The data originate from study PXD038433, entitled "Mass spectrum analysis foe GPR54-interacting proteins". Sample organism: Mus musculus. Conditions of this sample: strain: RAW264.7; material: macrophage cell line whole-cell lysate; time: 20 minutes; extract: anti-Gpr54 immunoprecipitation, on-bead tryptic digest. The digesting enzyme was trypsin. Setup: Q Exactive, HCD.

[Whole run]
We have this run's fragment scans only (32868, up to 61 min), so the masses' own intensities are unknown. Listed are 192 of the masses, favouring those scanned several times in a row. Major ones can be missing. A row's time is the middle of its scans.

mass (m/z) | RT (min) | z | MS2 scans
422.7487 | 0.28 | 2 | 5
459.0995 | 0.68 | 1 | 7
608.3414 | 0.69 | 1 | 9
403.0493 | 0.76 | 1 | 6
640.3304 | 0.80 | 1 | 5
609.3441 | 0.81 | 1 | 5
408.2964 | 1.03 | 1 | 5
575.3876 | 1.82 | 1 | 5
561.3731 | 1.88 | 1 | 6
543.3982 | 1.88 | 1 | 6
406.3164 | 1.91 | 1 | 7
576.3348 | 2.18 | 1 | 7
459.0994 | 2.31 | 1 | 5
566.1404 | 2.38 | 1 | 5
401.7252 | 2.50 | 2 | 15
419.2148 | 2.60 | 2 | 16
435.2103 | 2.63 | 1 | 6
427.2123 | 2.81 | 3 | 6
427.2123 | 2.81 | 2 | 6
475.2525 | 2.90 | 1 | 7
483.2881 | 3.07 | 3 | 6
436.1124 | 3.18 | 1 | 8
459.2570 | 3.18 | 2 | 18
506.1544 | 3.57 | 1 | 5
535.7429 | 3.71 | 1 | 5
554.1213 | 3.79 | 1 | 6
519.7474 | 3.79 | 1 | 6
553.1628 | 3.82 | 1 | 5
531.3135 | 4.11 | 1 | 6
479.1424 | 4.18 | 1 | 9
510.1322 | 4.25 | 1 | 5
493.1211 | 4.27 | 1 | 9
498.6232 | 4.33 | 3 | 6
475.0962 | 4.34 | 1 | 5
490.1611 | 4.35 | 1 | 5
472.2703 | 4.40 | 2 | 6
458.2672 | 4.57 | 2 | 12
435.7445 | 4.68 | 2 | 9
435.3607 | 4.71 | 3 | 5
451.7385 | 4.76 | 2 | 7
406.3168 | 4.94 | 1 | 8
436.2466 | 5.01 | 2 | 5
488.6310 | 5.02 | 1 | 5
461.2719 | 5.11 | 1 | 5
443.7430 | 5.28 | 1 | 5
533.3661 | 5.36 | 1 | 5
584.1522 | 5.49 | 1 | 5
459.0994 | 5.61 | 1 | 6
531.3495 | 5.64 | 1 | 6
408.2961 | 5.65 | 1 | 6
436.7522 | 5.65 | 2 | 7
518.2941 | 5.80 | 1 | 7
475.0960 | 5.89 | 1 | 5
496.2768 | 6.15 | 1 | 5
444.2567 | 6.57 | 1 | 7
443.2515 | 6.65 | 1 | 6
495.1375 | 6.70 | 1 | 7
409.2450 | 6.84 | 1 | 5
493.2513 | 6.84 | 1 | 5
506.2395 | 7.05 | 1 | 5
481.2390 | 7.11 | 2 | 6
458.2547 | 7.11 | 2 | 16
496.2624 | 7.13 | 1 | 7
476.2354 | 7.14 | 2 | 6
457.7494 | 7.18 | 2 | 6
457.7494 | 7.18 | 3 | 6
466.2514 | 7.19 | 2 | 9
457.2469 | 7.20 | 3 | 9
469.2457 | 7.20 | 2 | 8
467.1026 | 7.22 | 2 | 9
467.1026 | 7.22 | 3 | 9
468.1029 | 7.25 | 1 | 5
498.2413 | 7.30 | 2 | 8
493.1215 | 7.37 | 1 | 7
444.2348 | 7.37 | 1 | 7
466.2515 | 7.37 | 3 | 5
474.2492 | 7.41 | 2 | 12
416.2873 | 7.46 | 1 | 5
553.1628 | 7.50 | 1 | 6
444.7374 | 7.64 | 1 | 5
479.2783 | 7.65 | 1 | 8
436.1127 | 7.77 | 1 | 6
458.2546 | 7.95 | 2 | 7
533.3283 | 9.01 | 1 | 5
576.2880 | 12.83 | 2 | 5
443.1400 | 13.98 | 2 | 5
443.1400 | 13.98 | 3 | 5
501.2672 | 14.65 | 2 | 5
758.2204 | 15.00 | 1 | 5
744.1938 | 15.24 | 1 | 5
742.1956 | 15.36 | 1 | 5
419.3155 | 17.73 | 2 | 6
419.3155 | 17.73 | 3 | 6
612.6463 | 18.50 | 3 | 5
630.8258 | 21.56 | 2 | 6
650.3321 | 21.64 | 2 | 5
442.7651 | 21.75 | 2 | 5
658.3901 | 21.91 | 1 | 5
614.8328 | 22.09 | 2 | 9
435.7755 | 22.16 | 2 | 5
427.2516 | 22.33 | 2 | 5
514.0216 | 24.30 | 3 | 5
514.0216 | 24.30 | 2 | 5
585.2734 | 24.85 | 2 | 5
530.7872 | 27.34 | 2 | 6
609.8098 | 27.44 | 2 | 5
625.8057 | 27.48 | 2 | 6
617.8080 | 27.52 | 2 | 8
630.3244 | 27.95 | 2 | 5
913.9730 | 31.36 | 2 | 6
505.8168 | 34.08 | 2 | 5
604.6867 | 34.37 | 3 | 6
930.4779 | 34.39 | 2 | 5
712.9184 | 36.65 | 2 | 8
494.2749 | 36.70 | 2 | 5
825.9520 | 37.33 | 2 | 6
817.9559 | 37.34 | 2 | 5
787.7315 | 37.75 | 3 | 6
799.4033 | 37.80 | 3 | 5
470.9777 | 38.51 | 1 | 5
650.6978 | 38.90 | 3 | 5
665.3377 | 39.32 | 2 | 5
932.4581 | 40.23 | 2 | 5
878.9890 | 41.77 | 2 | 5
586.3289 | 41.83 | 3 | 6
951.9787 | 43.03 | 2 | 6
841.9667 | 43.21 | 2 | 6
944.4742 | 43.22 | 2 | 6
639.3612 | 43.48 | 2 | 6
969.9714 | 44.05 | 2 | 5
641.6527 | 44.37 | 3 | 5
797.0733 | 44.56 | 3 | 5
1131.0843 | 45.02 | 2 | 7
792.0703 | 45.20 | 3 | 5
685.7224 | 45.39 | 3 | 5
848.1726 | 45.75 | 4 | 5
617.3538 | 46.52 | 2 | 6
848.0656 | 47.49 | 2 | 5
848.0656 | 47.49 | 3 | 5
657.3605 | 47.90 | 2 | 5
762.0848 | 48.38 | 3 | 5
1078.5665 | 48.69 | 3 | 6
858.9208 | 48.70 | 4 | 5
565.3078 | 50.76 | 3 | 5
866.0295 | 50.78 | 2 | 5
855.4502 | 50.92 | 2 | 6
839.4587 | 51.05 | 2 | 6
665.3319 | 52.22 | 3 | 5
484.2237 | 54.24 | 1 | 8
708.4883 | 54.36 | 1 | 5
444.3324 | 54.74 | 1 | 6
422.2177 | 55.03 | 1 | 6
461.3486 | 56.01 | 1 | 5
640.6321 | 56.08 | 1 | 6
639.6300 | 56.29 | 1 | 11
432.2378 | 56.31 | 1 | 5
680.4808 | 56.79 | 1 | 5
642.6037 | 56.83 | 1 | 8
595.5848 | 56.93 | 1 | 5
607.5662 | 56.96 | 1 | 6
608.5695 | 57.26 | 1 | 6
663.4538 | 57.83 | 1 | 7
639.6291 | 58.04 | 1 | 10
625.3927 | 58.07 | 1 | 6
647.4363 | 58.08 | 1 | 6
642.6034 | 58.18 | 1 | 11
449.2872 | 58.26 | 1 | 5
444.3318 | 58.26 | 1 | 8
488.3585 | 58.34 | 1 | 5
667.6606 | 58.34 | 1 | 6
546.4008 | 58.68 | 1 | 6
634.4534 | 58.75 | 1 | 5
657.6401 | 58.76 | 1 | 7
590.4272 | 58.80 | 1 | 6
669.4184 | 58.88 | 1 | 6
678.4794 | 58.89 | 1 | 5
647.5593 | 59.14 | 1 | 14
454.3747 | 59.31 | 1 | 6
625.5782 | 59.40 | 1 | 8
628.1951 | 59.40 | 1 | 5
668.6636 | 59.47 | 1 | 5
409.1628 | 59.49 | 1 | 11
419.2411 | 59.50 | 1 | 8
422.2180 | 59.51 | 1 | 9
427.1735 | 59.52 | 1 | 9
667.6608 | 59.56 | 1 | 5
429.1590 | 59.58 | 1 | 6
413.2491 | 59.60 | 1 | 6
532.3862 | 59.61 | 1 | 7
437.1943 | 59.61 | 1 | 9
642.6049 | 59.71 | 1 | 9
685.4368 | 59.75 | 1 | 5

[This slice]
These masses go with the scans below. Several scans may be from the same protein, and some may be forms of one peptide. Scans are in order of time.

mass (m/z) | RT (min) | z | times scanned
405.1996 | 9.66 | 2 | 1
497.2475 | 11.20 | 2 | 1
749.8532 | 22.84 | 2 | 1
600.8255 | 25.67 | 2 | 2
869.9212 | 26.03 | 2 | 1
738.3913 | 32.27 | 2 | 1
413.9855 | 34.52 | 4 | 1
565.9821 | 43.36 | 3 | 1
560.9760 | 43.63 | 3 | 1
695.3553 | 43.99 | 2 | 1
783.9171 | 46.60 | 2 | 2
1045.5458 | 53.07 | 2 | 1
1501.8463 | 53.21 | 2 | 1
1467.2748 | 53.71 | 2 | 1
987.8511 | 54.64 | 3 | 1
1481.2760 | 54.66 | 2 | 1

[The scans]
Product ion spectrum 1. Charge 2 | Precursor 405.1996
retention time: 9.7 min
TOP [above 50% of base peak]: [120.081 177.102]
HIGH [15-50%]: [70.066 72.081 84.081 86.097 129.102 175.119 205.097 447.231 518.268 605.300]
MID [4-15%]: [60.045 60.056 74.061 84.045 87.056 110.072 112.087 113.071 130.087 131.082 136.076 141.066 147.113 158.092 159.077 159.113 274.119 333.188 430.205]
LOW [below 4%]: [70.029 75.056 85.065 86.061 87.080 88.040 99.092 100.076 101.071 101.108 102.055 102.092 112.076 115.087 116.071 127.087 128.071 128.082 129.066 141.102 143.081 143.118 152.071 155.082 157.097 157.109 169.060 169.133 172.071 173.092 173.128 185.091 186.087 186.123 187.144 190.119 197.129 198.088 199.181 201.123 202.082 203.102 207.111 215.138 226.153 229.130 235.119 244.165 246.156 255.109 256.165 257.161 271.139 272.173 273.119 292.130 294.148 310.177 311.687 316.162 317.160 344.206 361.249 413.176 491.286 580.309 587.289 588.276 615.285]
Rank 1: GFSANSAR [99%]
From: Keratin, type II cytoskeletal 6A (KRT6A, P02538, Homo sapiens) (or a close relative), a common contaminant
Matched peaks: 177.102 -> a2, 120.081 -> immonium F, 605.300 -> y6, 175.119 -> y1, 447.231 -> y4, 205.097 -> b2, 518.268 -> y5, 131.082 -> int. SA-CO, 159.077 -> int. SA, 333.188 -> y3, 274.119 -> b3-H2O, 158.092 -> y1-NH3, 60.045 -> immonium S, 87.056 -> immonium N, 430.205 -> y4-NH3, 112.087 -> immonium R-NH3, 141.066 -> int. SA-H2O, 246.156 -> y2, 292.130 -> b3, 229.130 -> y2-NH3, 588.276 -> y6-NH3, 587.289 -> y6-H2O, 316.162 -> y3-NH3, 255.109 -> int. SAN-H2O, 273.119 -> int. SAN, 294.148 -> y6-H2O++, 186.087 -> int. AN, 202.082 -> int. NS, 157.109 -> y1-H2O

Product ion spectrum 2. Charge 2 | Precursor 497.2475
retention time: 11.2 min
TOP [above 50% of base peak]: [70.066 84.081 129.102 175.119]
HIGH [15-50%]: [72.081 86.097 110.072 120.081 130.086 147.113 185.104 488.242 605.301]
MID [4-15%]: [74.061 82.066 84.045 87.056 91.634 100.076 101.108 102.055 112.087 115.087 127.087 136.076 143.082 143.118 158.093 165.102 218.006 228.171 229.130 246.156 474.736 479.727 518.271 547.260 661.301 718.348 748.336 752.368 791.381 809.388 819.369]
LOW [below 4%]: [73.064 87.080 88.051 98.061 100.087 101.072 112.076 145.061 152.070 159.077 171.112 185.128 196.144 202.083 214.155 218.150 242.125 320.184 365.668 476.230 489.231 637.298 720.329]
Against scan 1, this peptide measures about 184.10 Da heavier. Shared peaks include scan 1's y1, y2, y5 and y6. Moved by the same mass: scan 1's b3 to 476.230 (b4 here).
Rank 1: [Formyl]-RGFSANSAR [80%]
From: Keratin, type II cytoskeletal 6A (KRT6A, P02538, Homo sapiens) (or a close relative), a common contaminant, if the peptide is right
Matched peaks: 175.119 -> y1, 120.081 -> immonium F, 488.242 -> parent-H2O++, 605.301 -> y6, 185.104 -> b1, 158.093 -> y1-NH3, 112.087 -> immonium R-NH3, 661.301 -> b6, 809.388 -> y8, 87.056 -> immonium N, 547.260 -> b5, 819.369 -> b8, 246.156 -> y2, 791.381 -> y8-H2O, 752.368 -> y7, 748.336 -> b7, 518.271 -> y5, 229.130 -> y2-NH3, 476.230 -> b4, 242.125 -> b2, 365.668 -> b7-H2O++

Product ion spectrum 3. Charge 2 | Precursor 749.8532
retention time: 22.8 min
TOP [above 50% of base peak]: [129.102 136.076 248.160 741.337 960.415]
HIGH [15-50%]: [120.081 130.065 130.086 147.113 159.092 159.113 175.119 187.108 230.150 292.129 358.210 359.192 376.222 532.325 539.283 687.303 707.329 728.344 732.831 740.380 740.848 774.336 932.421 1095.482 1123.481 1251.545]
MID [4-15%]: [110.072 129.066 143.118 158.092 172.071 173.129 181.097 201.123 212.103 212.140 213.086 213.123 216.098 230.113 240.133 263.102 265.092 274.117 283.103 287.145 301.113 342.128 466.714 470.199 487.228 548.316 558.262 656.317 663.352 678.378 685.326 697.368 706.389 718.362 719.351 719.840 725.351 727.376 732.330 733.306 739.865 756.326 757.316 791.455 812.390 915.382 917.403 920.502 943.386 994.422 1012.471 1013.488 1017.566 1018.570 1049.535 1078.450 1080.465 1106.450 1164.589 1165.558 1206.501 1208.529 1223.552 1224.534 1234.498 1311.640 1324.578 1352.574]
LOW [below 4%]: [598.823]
Rank 1: [Carbamyl]-SRAEAESWYQTK [75%]
From: Keratin, type II cytoskeletal 6A (KRT6A, P02538, Homo sapiens) (or a close relative), a common contaminant, if the peptide is right
Matched peaks: 136.076 -> immonium Y, 248.160 -> y2, 129.102 -> y1-H2O, 960.415 -> b8, 741.337 -> parent-NH3++, 147.113 -> y1, 159.092 -> immonium W, 1123.481 -> b9, 774.336 -> b7, 359.192 -> y3-NH3, 130.086 -> y1-NH3, 687.303 -> b6, 1251.545 -> b10, 932.421 -> a8, 1095.482 -> a9, 539.283 -> y4, 358.210 -> y3-H2O, 230.150 -> y2-H2O, 740.848 -> parent-H2O++, 376.222 -> y3, 292.129 -> int. YQ, 487.228 -> b4, 756.326 -> b7-H2O, 1234.498 -> b10-NH3, 812.390 -> y6, 943.386 -> b8-NH3, 1106.450 -> b9-NH3, 212.103 -> int. QT-H2O, 1012.471 -> y8, 1352.574 -> b11, 558.262 -> b5, 470.199 -> b4-NH3, 230.113 -> int. QT, 287.145 -> b2, 757.316 -> b7-NH3, 725.351 -> y5, 274.117 -> int. SW

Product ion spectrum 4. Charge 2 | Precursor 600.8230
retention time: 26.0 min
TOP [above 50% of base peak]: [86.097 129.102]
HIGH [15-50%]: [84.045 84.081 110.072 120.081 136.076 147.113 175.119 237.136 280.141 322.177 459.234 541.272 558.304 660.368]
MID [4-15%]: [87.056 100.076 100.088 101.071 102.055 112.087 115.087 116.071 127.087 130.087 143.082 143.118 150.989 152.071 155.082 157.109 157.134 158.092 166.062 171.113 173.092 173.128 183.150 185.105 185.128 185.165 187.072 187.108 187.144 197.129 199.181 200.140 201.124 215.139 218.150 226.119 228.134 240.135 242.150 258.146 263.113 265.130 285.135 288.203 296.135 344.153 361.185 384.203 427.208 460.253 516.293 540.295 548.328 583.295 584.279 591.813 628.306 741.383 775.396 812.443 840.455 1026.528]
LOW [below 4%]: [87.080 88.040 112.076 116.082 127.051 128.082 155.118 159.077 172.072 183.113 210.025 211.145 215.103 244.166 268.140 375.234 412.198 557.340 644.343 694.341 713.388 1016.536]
Rank 1: [Formyl]-RQLDSIVGER [70%]
From: Keratin, type II cytoskeletal 6A (KRT6A, P02538, Homo sapiens) (or a close relative), a common contaminant, if the peptide is right
Matched peaks: 86.097 -> immonium L/I, 175.119 -> y1, 322.177 -> y6-NH3++, 660.368 -> y6, 541.272 -> b4, 84.045 -> immonium E-H2O, 101.071 -> immonium Q, 591.813 -> parent-H2O++, 102.055 -> immonium E, 775.396 -> y7, 296.135 -> b2-NH3, 185.105 -> b1, 158.092 -> y1-NH3, 112.087 -> immonium R-NH3, 741.383 -> b6, 1026.528 -> b9, 344.153 -> y3-NH3, 840.455 -> b7, 460.253 -> y4, 157.109 -> a1, 628.306 -> b5, 361.185 -> y3, 1016.536 -> y9, 88.040 -> immonium D

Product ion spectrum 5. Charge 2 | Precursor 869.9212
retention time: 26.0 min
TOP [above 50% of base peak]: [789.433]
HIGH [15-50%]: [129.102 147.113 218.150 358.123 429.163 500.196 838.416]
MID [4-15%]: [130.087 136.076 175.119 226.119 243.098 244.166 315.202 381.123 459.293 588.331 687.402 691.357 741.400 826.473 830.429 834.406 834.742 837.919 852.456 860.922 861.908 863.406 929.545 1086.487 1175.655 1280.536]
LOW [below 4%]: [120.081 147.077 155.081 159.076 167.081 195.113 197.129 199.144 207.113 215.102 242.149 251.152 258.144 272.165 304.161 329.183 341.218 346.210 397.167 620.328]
Rank 1: [Formyl]-DVDAAYM[Oxidation]NKVELQAK [90%]
From: Keratin, type II cytoskeletal 6A (KRT6A, P02538, Homo sapiens) (or a close relative), a common contaminant
Matched peaks: 358.123 -> b3, 429.163 -> b4, 129.102 -> y1-H2O, 500.196 -> b5, 838.416 -> parent-CH4SO++ isotope, 147.113 -> y1, 218.150 -> y2, 588.331 -> y5, 243.098 -> b2, 837.919 -> parent-CH4SO++, 136.076 -> immonium Y, 929.545 -> y8, 130.087 -> y1-NH3, 687.402 -> y6, 860.922 -> parent-H2O++, 1280.536 -> b11, 459.293 -> y4, 691.357 -> y12++, 620.328 -> y10++, 329.183 -> y3-NH3, 346.210 -> y3, 215.102 -> a2, 242.149 -> int. LQ

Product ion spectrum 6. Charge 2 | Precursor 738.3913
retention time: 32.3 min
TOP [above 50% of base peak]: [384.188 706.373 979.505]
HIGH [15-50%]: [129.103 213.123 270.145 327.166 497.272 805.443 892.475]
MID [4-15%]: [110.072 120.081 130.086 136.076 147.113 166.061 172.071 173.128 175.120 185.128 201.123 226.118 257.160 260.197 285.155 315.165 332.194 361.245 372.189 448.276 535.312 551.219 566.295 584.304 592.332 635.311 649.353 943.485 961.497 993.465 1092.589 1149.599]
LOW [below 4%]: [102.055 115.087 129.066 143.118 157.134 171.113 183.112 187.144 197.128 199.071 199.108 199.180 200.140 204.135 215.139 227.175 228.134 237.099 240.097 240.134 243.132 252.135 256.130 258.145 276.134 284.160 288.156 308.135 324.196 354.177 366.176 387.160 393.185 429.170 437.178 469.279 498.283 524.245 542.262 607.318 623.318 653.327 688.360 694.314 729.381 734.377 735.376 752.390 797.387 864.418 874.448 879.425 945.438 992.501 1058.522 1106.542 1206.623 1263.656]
Rank 1: [Formyl]-AIGGGLSSVGGGSSTIK [90%]
From: Keratin, type II cytoskeletal 6A (KRT6A, P02538, Homo sapiens) (or a close relative), a common contaminant
Matched peaks: 384.188 -> b5, 706.373 -> y8, 979.505 -> y11, 327.166 -> b4, 270.145 -> b3, 892.475 -> y10, 497.272 -> b6, 129.103 -> y1-H2O, 213.123 -> b2, 805.443 -> y9, 147.113 -> y1, 185.128 -> a2, 649.353 -> y7, 173.128 -> int. LS-CO, 584.304 -> b7, 201.123 -> int. LS, 130.086 -> y1-NH3, 448.276 -> y4, 1092.589 -> y12, 566.295 -> b7-H2O, 285.155 -> int. IGGG, 592.332 -> y6, 361.245 -> y3, 172.071 -> int. GGG, 315.165 -> int. GGLS, 260.197 -> y2, 961.497 -> y11-H2O, 535.312 -> y5, 752.390 -> b9-H2O, 1263.656 -> y15, 366.176 -> b5-H2O, 183.112 -> int. LS-H2O, 228.134 -> int. IGG, 729.381 -> parent-H2O++, 1206.623 -> y14, 258.145 -> int. GLS, 143.118 -> int. IG-CO, 688.360 -> y8-H2O, 171.113 -> int. IG, 653.327 -> b8-H2O, 187.144 -> int. TI-CO, 215.139 -> int. TI, 288.156 -> int. LSS, 240.134 -> int. GLS-H2O, 252.135 -> b3-H2O, 469.279 -> a6, 197.128 -> int. TI-H2O

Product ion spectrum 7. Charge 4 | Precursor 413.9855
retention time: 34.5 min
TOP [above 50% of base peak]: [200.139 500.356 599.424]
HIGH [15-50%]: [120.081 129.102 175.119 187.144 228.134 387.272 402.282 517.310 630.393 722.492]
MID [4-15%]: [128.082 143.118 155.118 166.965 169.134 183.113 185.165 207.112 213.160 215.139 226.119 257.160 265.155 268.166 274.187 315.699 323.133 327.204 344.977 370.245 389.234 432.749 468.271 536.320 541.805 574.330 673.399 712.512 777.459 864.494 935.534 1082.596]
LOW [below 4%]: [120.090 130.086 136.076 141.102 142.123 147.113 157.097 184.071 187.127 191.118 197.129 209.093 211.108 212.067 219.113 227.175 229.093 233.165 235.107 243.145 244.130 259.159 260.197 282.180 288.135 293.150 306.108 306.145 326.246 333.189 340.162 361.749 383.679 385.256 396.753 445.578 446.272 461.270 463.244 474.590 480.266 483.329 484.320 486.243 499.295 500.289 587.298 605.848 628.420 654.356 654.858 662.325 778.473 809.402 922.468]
Rank 1: TLNNKFASFIDKVR [99%]
From: Keratin, type II cytoskeletal 6A (KRT6A, P02538, Homo sapiens) (or a close relative), a common contaminant
Matched peaks: 517.310 -> y4, 187.144 -> a2, 120.081 -> immonium F, 630.393 -> y5, 175.119 -> y1, 402.282 -> y3, 274.187 -> y2, 864.494 -> y7, 935.534 -> y8, 432.749 -> y7++, 777.459 -> y6, 315.699 -> y5++, 468.271 -> y8++, 215.139 -> b2, 257.160 -> y2-NH3, 541.805 -> y9++, 1082.596 -> y9, 389.234 -> y6++, 500.289 -> y4-NH3, 480.266 -> y12+++, 288.135 -> int. FAS-H2O, 605.848 -> y10++, 306.145 -> int. FAS, 654.858 -> y11-NH3++ isotope, 385.256 -> y3-NH3, 259.159 -> y4++, 499.295 -> y4-H2O, 197.129 -> b2-H2O, 654.356 -> y11-NH3++

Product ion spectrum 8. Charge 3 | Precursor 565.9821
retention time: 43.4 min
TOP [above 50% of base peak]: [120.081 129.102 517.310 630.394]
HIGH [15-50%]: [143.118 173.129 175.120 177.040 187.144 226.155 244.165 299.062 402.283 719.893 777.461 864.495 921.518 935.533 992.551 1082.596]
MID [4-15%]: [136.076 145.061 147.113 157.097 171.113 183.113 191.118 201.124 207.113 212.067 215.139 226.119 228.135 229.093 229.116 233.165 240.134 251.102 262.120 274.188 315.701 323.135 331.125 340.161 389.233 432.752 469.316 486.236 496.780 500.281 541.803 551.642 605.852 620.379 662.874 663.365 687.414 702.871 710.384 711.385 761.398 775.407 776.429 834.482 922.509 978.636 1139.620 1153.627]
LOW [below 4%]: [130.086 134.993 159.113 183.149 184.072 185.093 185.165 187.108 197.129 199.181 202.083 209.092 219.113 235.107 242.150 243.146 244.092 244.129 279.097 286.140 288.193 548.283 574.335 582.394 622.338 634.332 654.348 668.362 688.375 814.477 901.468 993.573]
Relative to scan 7, this peptide measures about 43.01 Da heavier. Recurring here: that scan's y6, y6++, y7, y7++, y8, y9, y9++ and y10++.
Rank 1: [Carbamyl]-TLNNKFASFIDKVR [90%]
From: Keratin, type II cytoskeletal 6A (KRT6A, P02538, Homo sapiens) (or a close relative), a common contaminant
Matched peaks: 120.081 -> immonium F, 517.310 -> y4, 630.394 -> y5, 402.283 -> y3, 1082.596 -> y9, 864.495 -> y7, 935.533 -> y8, 175.120 -> y1, 777.461 -> y6, 719.893 -> y12++, 711.385 -> y12-NH3++, 145.061 -> b1, 207.113 -> int. SF-CO, 274.188 -> y2, 201.124 -> int. ID-CO, 229.093 -> int. NN, 605.852 -> y10++, 240.134 -> b2-H2O, 432.752 -> y7++, 761.398 -> b6, 500.281 -> y4-NH3, 662.874 -> y11++, 315.701 -> y5++, 389.233 -> y6++, 228.135 -> int. LN, 702.871 -> b12-H2O++, 541.803 -> y9++, 486.236 -> b4, 191.118 -> int. FA-CO, 229.116 -> int. ID, 235.107 -> int. SF, 219.113 -> int. FA, 243.146 -> int. NK, 244.129 -> int. DK

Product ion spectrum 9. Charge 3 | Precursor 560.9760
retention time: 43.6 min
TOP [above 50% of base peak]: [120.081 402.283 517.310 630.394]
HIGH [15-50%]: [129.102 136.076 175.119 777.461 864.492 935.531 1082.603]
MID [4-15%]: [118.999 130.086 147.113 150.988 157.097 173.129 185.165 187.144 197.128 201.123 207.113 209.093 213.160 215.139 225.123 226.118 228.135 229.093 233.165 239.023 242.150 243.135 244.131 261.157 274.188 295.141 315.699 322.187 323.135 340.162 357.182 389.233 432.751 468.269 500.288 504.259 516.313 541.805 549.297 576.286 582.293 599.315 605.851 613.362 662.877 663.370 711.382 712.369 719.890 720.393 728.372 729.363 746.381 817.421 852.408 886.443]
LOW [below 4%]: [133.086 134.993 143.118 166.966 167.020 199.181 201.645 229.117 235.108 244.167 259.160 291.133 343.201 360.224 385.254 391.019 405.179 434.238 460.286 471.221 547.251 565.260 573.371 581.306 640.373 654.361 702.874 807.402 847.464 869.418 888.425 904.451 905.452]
Relative to scan 7, this peptide measures about 27.99 Da heavier. Recurring here: that scan's y6++, y7, y7++, y8, y8++, y9, y9++ and y10++. Moved by the same mass: that scan's b2 to 243.135.
Rank 1: [Formyl]-TLNNKFASFIDKVR [90%]
From: Keratin, type II cytoskeletal 6A (KRT6A, P02538, Homo sapiens) (or a close relative), a common contaminant
Matched peaks: 517.310 -> y4, 120.081 -> immonium F, 630.394 -> y5, 402.283 -> y3, 864.492 -> y7, 935.531 -> y8, 175.119 -> y1, 777.461 -> y6, 1082.603 -> y9, 746.381 -> b6, 215.139 -> a2, 541.805 -> y9++, 274.188 -> y2, 315.699 -> y5++, 886.443 -> b8-H2O, 233.165 -> int. FI-CO, 500.288 -> y4-NH3, 817.421 -> b7, 711.382 -> y12-NH3++, 605.851 -> y10++, 468.269 -> y8++, 225.123 -> b2-H2O, 207.113 -> int. SF-CO, 261.157 -> int. FI, 432.751 -> y7++, 719.890 -> y12++, 582.293 -> b5-NH3, 357.182 -> b3, 599.315 -> b5, 662.877 -> y11++, 201.123 -> int. ID-CO, 243.135 -> b2, 389.233 -> y6++, 728.372 -> b6-H2O, 244.131 -> int. DK, 228.135 -> int. LN, 729.363 -> b6-NH3, 229.093 -> int. NN, 613.362 -> y5-NH3, 504.259 -> int. NNKF, 471.221 -> b4, 259.160 -> y4++, 847.464 -> y7-NH3, 434.238 -> int. KFAS, 905.452 -> b8 isotope, 904.451 -> b8, 581.306 -> b5-H2O, 343.201 -> int. DKV, 201.645 -> y3++, 229.117 -> int. ID, 235.108 -> int. SF, 385.254 -> y3-NH3, 654.361 -> y11-NH3++

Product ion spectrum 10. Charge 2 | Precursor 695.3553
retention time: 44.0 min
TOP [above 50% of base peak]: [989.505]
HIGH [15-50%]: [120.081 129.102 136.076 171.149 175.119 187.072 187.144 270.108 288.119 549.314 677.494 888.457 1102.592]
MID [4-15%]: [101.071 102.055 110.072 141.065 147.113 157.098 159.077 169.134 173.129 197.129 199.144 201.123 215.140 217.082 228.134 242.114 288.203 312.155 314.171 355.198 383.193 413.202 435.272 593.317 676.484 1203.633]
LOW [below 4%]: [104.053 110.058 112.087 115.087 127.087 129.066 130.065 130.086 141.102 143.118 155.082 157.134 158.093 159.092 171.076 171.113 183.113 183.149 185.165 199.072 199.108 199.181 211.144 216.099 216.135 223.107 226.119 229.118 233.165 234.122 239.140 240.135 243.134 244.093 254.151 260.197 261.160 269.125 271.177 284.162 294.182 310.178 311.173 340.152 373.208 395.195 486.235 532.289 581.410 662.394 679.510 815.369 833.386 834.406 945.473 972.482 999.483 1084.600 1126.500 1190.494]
Rank 1: ADTLTD[Dehydrated]EINFLR [80%]; ADTLTDE[Dehydrated]INFLR [10%]
The doubt is over which residue is modified.
From: Keratin, type II cytoskeletal 6A (KRT6A, P02538, Homo sapiens) (or a close relative), a common contaminant
Matched peaks (first sequence): 989.505 -> y8, 288.119 -> b3, 175.119 -> y1, 888.457 -> y7, 270.108 -> b3-H2O, 187.144 -> int. TL-CO, 120.081 -> immonium F, 1102.592 -> y9, 187.072 -> b2, 549.314 -> y4, 215.140 -> int. TL, 288.203 -> y2, 159.077 -> a2, 217.082 -> int. DT, 593.317 -> y10-H2O++, 102.055 -> immonium E, 383.193 -> b4-H2O, 1203.633 -> y10, 228.134 -> int. IN, 435.272 -> y3, 197.129 -> int. TL-H2O, 312.155 -> int. LTD[Dehydrated], 413.202 -> int. TLTD[Dehydrated], 112.087 -> immonium R-NH3, 158.093 -> y1-NH3, 199.072 -> int. TD[Dehydrated], 662.394 -> y5, 532.289 -> y4-NH3, 261.160 -> int. FL, 972.482 -> y8-NH3, 243.134 -> int. EI, 233.165 -> int. FL-CO, 171.076 -> int. TD[Dehydrated]-CO, 271.177 -> y2-NH3, 340.152 -> int. D[Dehydrated]EI

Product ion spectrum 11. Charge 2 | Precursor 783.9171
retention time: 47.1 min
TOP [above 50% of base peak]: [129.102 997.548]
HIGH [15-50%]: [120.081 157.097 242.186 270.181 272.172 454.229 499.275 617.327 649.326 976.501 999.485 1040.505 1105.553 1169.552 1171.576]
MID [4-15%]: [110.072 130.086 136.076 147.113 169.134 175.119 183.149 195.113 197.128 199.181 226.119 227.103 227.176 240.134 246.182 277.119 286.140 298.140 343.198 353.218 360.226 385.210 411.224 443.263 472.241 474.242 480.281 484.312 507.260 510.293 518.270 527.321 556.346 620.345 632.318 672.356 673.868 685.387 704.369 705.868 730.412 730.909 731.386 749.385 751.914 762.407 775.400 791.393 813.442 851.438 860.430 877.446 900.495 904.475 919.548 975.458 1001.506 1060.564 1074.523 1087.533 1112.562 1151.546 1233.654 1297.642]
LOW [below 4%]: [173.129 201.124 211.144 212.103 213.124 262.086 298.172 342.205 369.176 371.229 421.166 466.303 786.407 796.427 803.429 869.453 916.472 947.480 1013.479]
Rank 1: [Carbamyl]-LLKEYQELM[Oxidation]NVK [90%]
From: Keratin, type II cytoskeletal 6A (KRT6A, P02538, Homo sapiens) (or a close relative), a common contaminant
Matched peaks: 129.102 -> a1, 157.097 -> b1, 649.326 -> y10++, 1169.552 -> y9, 1040.505 -> y8, 1105.553 -> y9-CH4SO, 242.186 -> a2, 270.181 -> b2, 617.327 -> y10-CH4SO++, 147.113 -> y1, 136.076 -> immonium Y, 705.868 -> y11++, 507.260 -> y4, 1233.654 -> y10-CH4SO, 877.446 -> y7, 1297.642 -> y10, 749.385 -> y6, 360.226 -> y3, 443.263 -> y4-CH4SO, 751.914 -> parent-CH4SO++, 620.345 -> y5, 527.321 -> b4, 775.400 -> parent-NH3++, 813.442 -> y7-CH4SO, 130.086 -> y1-NH3, 343.198 -> y3-NH3, 685.387 -> y6-CH4SO, 556.346 -> y5-CH4SO, 1151.546 -> y9-H2O, 673.868 -> y11-CH4SO++, 246.182 -> y2, 1060.564 -> b8, 353.218 -> int. LKE-H2O, 474.242 -> b7++, 510.293 -> b4-NH3, 947.480 -> b7, 262.086 -> int. M[Oxidation]N, 371.229 -> int. LKE

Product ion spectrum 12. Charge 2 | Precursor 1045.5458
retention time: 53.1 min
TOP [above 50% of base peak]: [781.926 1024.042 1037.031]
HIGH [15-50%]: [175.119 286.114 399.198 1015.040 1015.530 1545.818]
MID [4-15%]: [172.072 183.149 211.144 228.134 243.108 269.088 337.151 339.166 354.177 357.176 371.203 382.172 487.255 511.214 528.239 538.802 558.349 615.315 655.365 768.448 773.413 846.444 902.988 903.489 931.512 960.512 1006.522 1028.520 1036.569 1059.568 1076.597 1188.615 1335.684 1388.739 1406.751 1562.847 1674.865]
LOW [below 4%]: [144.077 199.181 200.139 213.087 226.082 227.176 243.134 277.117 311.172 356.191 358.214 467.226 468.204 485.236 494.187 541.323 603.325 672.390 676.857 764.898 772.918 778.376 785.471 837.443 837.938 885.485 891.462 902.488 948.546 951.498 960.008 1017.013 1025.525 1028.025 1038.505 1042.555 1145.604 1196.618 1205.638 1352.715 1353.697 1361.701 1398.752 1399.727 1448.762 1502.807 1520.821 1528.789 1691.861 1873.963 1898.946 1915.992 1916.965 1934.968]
Rank 1: [Carbamyl]-QNLEPLFEQYINNLRR [90%]
From: Keratin, type II cytoskeletal 6A (KRT6A, P02538, Homo sapiens) (or a close relative), a common contaminant
Matched peaks: 1037.031 -> parent-NH3++, 781.926 -> y12++, 286.114 -> b2, 1545.818 -> y12-NH3, 175.119 -> y1, 399.198 -> b3, 269.088 -> b2-NH3, 773.413 -> y12-NH3++, 1562.847 -> y12, 172.072 -> b1, 538.802 -> y8++, 1335.684 -> y10-NH3, 382.172 -> b3-NH3, 487.255 -> int. EPLF, 1188.615 -> y9-NH3, 655.365 -> y5-NH3, 1059.568 -> y8-NH3, 903.489 -> y14++ isotope, 371.203 -> a3, 931.512 -> y7-NH3, 183.149 -> int. PL-CO, 528.239 -> b4, 357.176 -> int. NLE, 1076.597 -> y8, 211.144 -> int. PL, 902.988 -> y14++, 960.512 -> y15++ isotope, 615.315 -> int. PLFEQ, 846.444 -> y13++, 228.134 -> int. NL, 1674.865 -> y13-NH3, 558.349 -> y4, 339.166 -> int. NLE-H2O, 768.448 -> y6-NH3, 511.214 -> b4-NH3, 541.323 -> y4-NH3, 960.008 -> y15++, 358.214 -> int. PLF, 951.498 -> y15-NH3++, 778.376 -> int. PLFEQY, 676.857 -> y10++, 1352.715 -> y10, 144.077 -> a1, 1205.638 -> y9, 243.134 -> int. LE, 672.390 -> y5, 200.139 -> int. NL-CO, 837.938 -> y13-NH3++, 1448.762 -> y11-NH3, 948.546 -> y7, 772.918 -> y12-H2O++, 277.117 -> int. FE, 837.443 -> y13-H2O++, 785.471 -> y6, 1898.946 -> b15-NH3, 603.325 -> y9++

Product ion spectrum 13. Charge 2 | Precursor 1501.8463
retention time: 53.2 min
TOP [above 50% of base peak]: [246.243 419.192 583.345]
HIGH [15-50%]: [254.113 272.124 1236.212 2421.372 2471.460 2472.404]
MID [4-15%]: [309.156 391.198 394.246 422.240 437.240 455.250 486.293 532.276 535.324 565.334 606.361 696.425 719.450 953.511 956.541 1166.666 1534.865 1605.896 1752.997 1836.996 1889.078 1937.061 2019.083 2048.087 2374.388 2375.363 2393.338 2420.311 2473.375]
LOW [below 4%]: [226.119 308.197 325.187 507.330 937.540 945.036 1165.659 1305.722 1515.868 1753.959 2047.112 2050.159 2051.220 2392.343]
Rank 1: [Acetyl]-TQFLPPNLLALFAPRDPIPYLPPLEK [99%]
From: U1 small nuclear ribonucleoprotein 70 kDa (Snrnp70, Q62376)
Matched peaks: 583.345 -> y5, 419.192 -> b3, 254.113 -> b2-H2O, 272.124 -> b2, 1236.212 -> y22++, 535.324 -> int. PPNLL, 956.541 -> y8, 422.240 -> int. LPPN, 1534.865 -> y13, 606.361 -> int. PPNLLA, 1836.996 -> b16, 565.334 -> y5-H2O, 1937.061 -> y17, 486.293 -> y4, 2420.311 -> b21, 391.198 -> a3, 309.156 -> int. PPN, 696.425 -> y6, 437.240 -> int. PPLE, 532.276 -> b4, 2393.338 -> a21 isotope, 2374.388 -> y21, 1166.666 -> y10, 953.511 -> b8, 1605.896 -> y14, 1752.997 -> y15, 2047.112 -> b18, 2050.159 -> y18, 2392.343 -> a21, 308.197 -> int. LPP, 325.187 -> int. PNL

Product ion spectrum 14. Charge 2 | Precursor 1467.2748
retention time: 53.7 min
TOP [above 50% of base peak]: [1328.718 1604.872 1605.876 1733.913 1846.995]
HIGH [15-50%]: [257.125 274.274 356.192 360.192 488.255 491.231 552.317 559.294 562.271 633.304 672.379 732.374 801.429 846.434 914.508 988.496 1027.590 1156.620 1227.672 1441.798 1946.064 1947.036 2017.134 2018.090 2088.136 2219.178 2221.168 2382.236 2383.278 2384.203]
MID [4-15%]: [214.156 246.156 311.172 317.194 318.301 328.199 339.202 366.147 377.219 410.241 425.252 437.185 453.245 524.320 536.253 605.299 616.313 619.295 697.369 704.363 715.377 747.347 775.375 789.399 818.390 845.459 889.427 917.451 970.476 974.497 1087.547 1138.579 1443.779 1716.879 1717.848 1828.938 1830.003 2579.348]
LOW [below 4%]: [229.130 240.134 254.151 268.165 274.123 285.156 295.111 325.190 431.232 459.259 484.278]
Rank 1: VGAGAPVYMAAVLEYLTAEILELAGNAAR [99%]
From: Histone H2A type 2-A (Hist2h2aa1, Q6GSS7) (or a close relative)
Matched peaks: 1846.995 -> y17, 1328.718 -> y13, 1733.913 -> y16, 1605.876 -> y15 isotope, 1604.872 -> y15, 633.304 -> int. PVYMAA, 360.192 -> int. PVY, 1441.798 -> y14, 1227.672 -> y12, 1946.064 -> y18, 1156.620 -> y11, 1027.590 -> y10, 488.255 -> y5, 562.271 -> int. PVYMA, 2088.136 -> y20, 914.508 -> y9, 672.379 -> y7, 559.294 -> y6, 491.231 -> int. PVYM, 988.496 -> b11, 552.317 -> b7, 801.429 -> y8, 257.125 -> int. NAA, 2219.178 -> y21, 356.192 -> b5, 2382.236 -> y22, 917.451 -> b10, 715.377 -> b8, 328.199 -> a5, 453.245 -> b6, 1087.547 -> b12, 437.185 -> int. YMAA, 246.156 -> y2, 1716.879 -> y16-NH3, 970.476 -> b11-H2O, 697.369 -> b8-H2O, 524.320 -> a7, 366.147 -> int. YMA, 317.194 -> y3, 425.252 -> a6, 431.232 -> y4, 268.165 -> int. APV, 325.190 -> int. GAPV, 295.111 -> int. YM, 285.156 -> b4, 274.123 -> int. MAA, 229.130 -> y2-NH3

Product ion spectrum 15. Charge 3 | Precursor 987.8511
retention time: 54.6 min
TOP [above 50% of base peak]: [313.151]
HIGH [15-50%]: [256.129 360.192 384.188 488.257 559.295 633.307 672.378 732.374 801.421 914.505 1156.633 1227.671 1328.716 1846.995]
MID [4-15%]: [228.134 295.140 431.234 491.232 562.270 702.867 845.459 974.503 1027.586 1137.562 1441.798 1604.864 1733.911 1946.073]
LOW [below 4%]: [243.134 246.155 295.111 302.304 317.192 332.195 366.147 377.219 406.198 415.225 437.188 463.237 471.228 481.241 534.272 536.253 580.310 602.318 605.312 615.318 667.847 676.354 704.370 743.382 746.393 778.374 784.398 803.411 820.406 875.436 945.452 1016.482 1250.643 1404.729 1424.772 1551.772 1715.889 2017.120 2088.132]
Compared with scan 14, this peptide measures about 28.00 Da heavier. The peaks in common include that scan's y12, y13, y14, y15, y16, y17, y18 and y20. Shifted by that mass: that scan's b4 to 313.151, b5 to 384.188, b6 to 481.241, b7 to 580.310, b10 to 945.452.
Rank 1: [Formyl]-VGAGAPVYMAAVLEYLTAEILELAGNAAR [85%]
From: Histone H2A type 2-A (Hist2h2aa1, Q6GSS7) (or a close relative)
Matched peaks: 313.151 -> b4, 256.129 -> b3, 488.257 -> y5, 633.307 -> int. PVYMAA, 1328.716 -> y13, 384.188 -> b5, 914.505 -> y9, 801.421 -> y8, 559.295 -> y6, 360.192 -> int. PVY, 1846.995 -> y17, 1227.671 -> y12, 1156.633 -> y11, 672.378 -> y7, 1604.864 -> y15, 1027.586 -> y10, 1733.911 -> y16, 1441.798 -> y14, 562.270 -> int. PVYMA, 228.134 -> a3, 491.232 -> int. PVYM, 431.234 -> y4, 1946.073 -> y18, 295.140 -> b4-H2O, 317.192 -> y3, 246.155 -> y2, 580.310 -> b7, 243.134 -> int. LE, 437.188 -> int. YMAA, 471.228 -> y5-NH3, 366.147 -> int. YMA, 481.241 -> b6, 945.452 -> b10, 2088.132 -> y20, 1715.889 -> y16-H2O, 406.198 -> int. LEY, 1424.772 -> y14-NH3, 295.111 -> int. YM, 784.398 -> y8-NH3, 1016.482 -> b11

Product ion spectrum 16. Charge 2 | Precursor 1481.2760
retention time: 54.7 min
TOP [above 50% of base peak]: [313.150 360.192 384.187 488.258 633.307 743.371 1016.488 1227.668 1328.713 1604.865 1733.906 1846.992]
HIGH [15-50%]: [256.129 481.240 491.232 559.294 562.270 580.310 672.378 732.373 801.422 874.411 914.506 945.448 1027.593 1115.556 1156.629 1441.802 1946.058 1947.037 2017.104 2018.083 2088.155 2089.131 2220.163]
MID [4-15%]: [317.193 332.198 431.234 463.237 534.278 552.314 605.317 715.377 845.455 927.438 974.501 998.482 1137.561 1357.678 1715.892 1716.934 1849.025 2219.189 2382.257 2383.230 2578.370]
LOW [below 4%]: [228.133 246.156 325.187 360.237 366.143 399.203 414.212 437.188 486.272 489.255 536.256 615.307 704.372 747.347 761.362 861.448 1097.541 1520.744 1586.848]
Same neutral mass as scan 15, at another charge and at about the same time. The peaks in common include scan 15's y11, y12, y13, y14, y15, y16, y17 and y18.
Rank 1: [Formyl]-VGAGAPVYMAAVLEYLTAEILELAGNAAR [90%]
From: Histone H2A type 2-A (Hist2h2aa1, Q6GSS7) (or a close relative)
Matched peaks: 384.187 -> b5, 1846.992 -> y17, 313.150 -> b4, 1328.713 -> y13, 633.307 -> int. PVYMAA, 1733.906 -> y16, 1604.865 -> y15, 743.371 -> b8, 360.192 -> int. PVY, 1227.668 -> y12, 1016.488 -> b11, 488.258 -> y5, 1156.629 -> y11, 1441.802 -> y14, 562.270 -> int. PVYMA, 945.448 -> b10, 580.310 -> b7, 914.506 -> y9, 559.294 -> y6, 672.378 -> y7, 874.411 -> b9, 1115.556 -> b12, 801.422 -> y8, 1946.058 -> y18, 1027.593 -> y10, 491.232 -> int. PVYM, 2017.104 -> y19, 256.129 -> b3, 481.240 -> b6, 2219.189 -> y21, 431.234 -> y4, 927.438 -> b10-H2O, 2578.370 -> y24, 317.193 -> y3, 552.314 -> a7, 1357.678 -> b14, 1715.892 -> y16-H2O, 998.482 -> b11-H2O, 715.377 -> a8, 246.156 -> y2, 1586.848 -> y15-H2O, 1520.744 -> b15, 1097.541 -> b12-H2O, 437.188 -> int. YMAA, 414.212 -> y4-NH3, 228.133 -> a3, 325.187 -> int. GAPV

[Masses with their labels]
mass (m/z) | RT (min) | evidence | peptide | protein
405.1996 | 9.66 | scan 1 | GFSANSAR | KRT6A of Homo sapiens (or a close relative), a contaminant
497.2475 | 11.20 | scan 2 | [Formyl]-RGFSANSAR (uncertain) | KRT6A of Homo sapiens (or a close relative), a contaminant, if the peptide is right
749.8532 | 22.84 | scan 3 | [Carbamyl]-SRAEAESWYQTK (uncertain) | KRT6A of Homo sapiens (or a close relative), a contaminant, if the peptide is right
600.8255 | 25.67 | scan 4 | [Formyl]-RQLDSIVGER (uncertain) | KRT6A of Homo sapiens (or a close relative), a contaminant, if the peptide is right
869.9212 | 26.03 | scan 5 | [Formyl]-DVDAAYM[Oxidation]NKVELQAK | KRT6A of Homo sapiens (or a close relative), a contaminant
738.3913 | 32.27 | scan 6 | [Formyl]-AIGGGLSSVGGGSSTIK | KRT6A of Homo sapiens (or a close relative), a contaminant
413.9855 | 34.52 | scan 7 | TLNNKFASFIDKVR | KRT6A of Homo sapiens (or a close relative), a contaminant
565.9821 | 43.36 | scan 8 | [Carbamyl]-TLNNKFASFIDKVR | KRT6A of Homo sapiens (or a close relative), a contaminant
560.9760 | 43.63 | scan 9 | [Formyl]-TLNNKFASFIDKVR | KRT6A of Homo sapiens (or a close relative), a contaminant
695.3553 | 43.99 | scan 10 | ADTLTD[Dehydrated]EINFLR (site uncertain) | KRT6A of Homo sapiens (or a close relative), a contaminant
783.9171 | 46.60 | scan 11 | [Carbamyl]-LLKEYQELM[Oxidation]NVK | KRT6A of Homo sapiens (or a close relative), a contaminant
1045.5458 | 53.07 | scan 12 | [Carbamyl]-QNLEPLFEQYINNLRR | KRT6A of Homo sapiens (or a close relative), a contaminant
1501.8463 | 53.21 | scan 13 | [Acetyl]-TQFLPPNLLALFAPRDPIPYLPPLEK | Snrnp70
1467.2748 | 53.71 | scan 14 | VGAGAPVYMAAVLEYLTAEILELAGNAAR | Hist2h2aa1 (or a close relative)
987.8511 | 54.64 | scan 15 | [Formyl]-VGAGAPVYMAAVLEYLTAEILELAGNAAR | Hist2h2aa1 (or a close relative)
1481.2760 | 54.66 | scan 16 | [Formyl]-VGAGAPVYMAAVLEYLTAEILELAGNAAR | Hist2h2aa1 (or a close relative)

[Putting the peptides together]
- Scans 1, 5, 6, 7, 8, 9, 10, 11 and 12: 7 peptides of Keratin, type II cytoskeletal 6A (KRT6A, P02538, Homo sapiens), a common contaminant. These scans cover residues 17-24, 169-182, 208-223, 273-299, 444-455 and 534-550 of its 564 residues. 3 of the peptides could also come from a close relative. Scans 2, 3 and 4 may belong here too.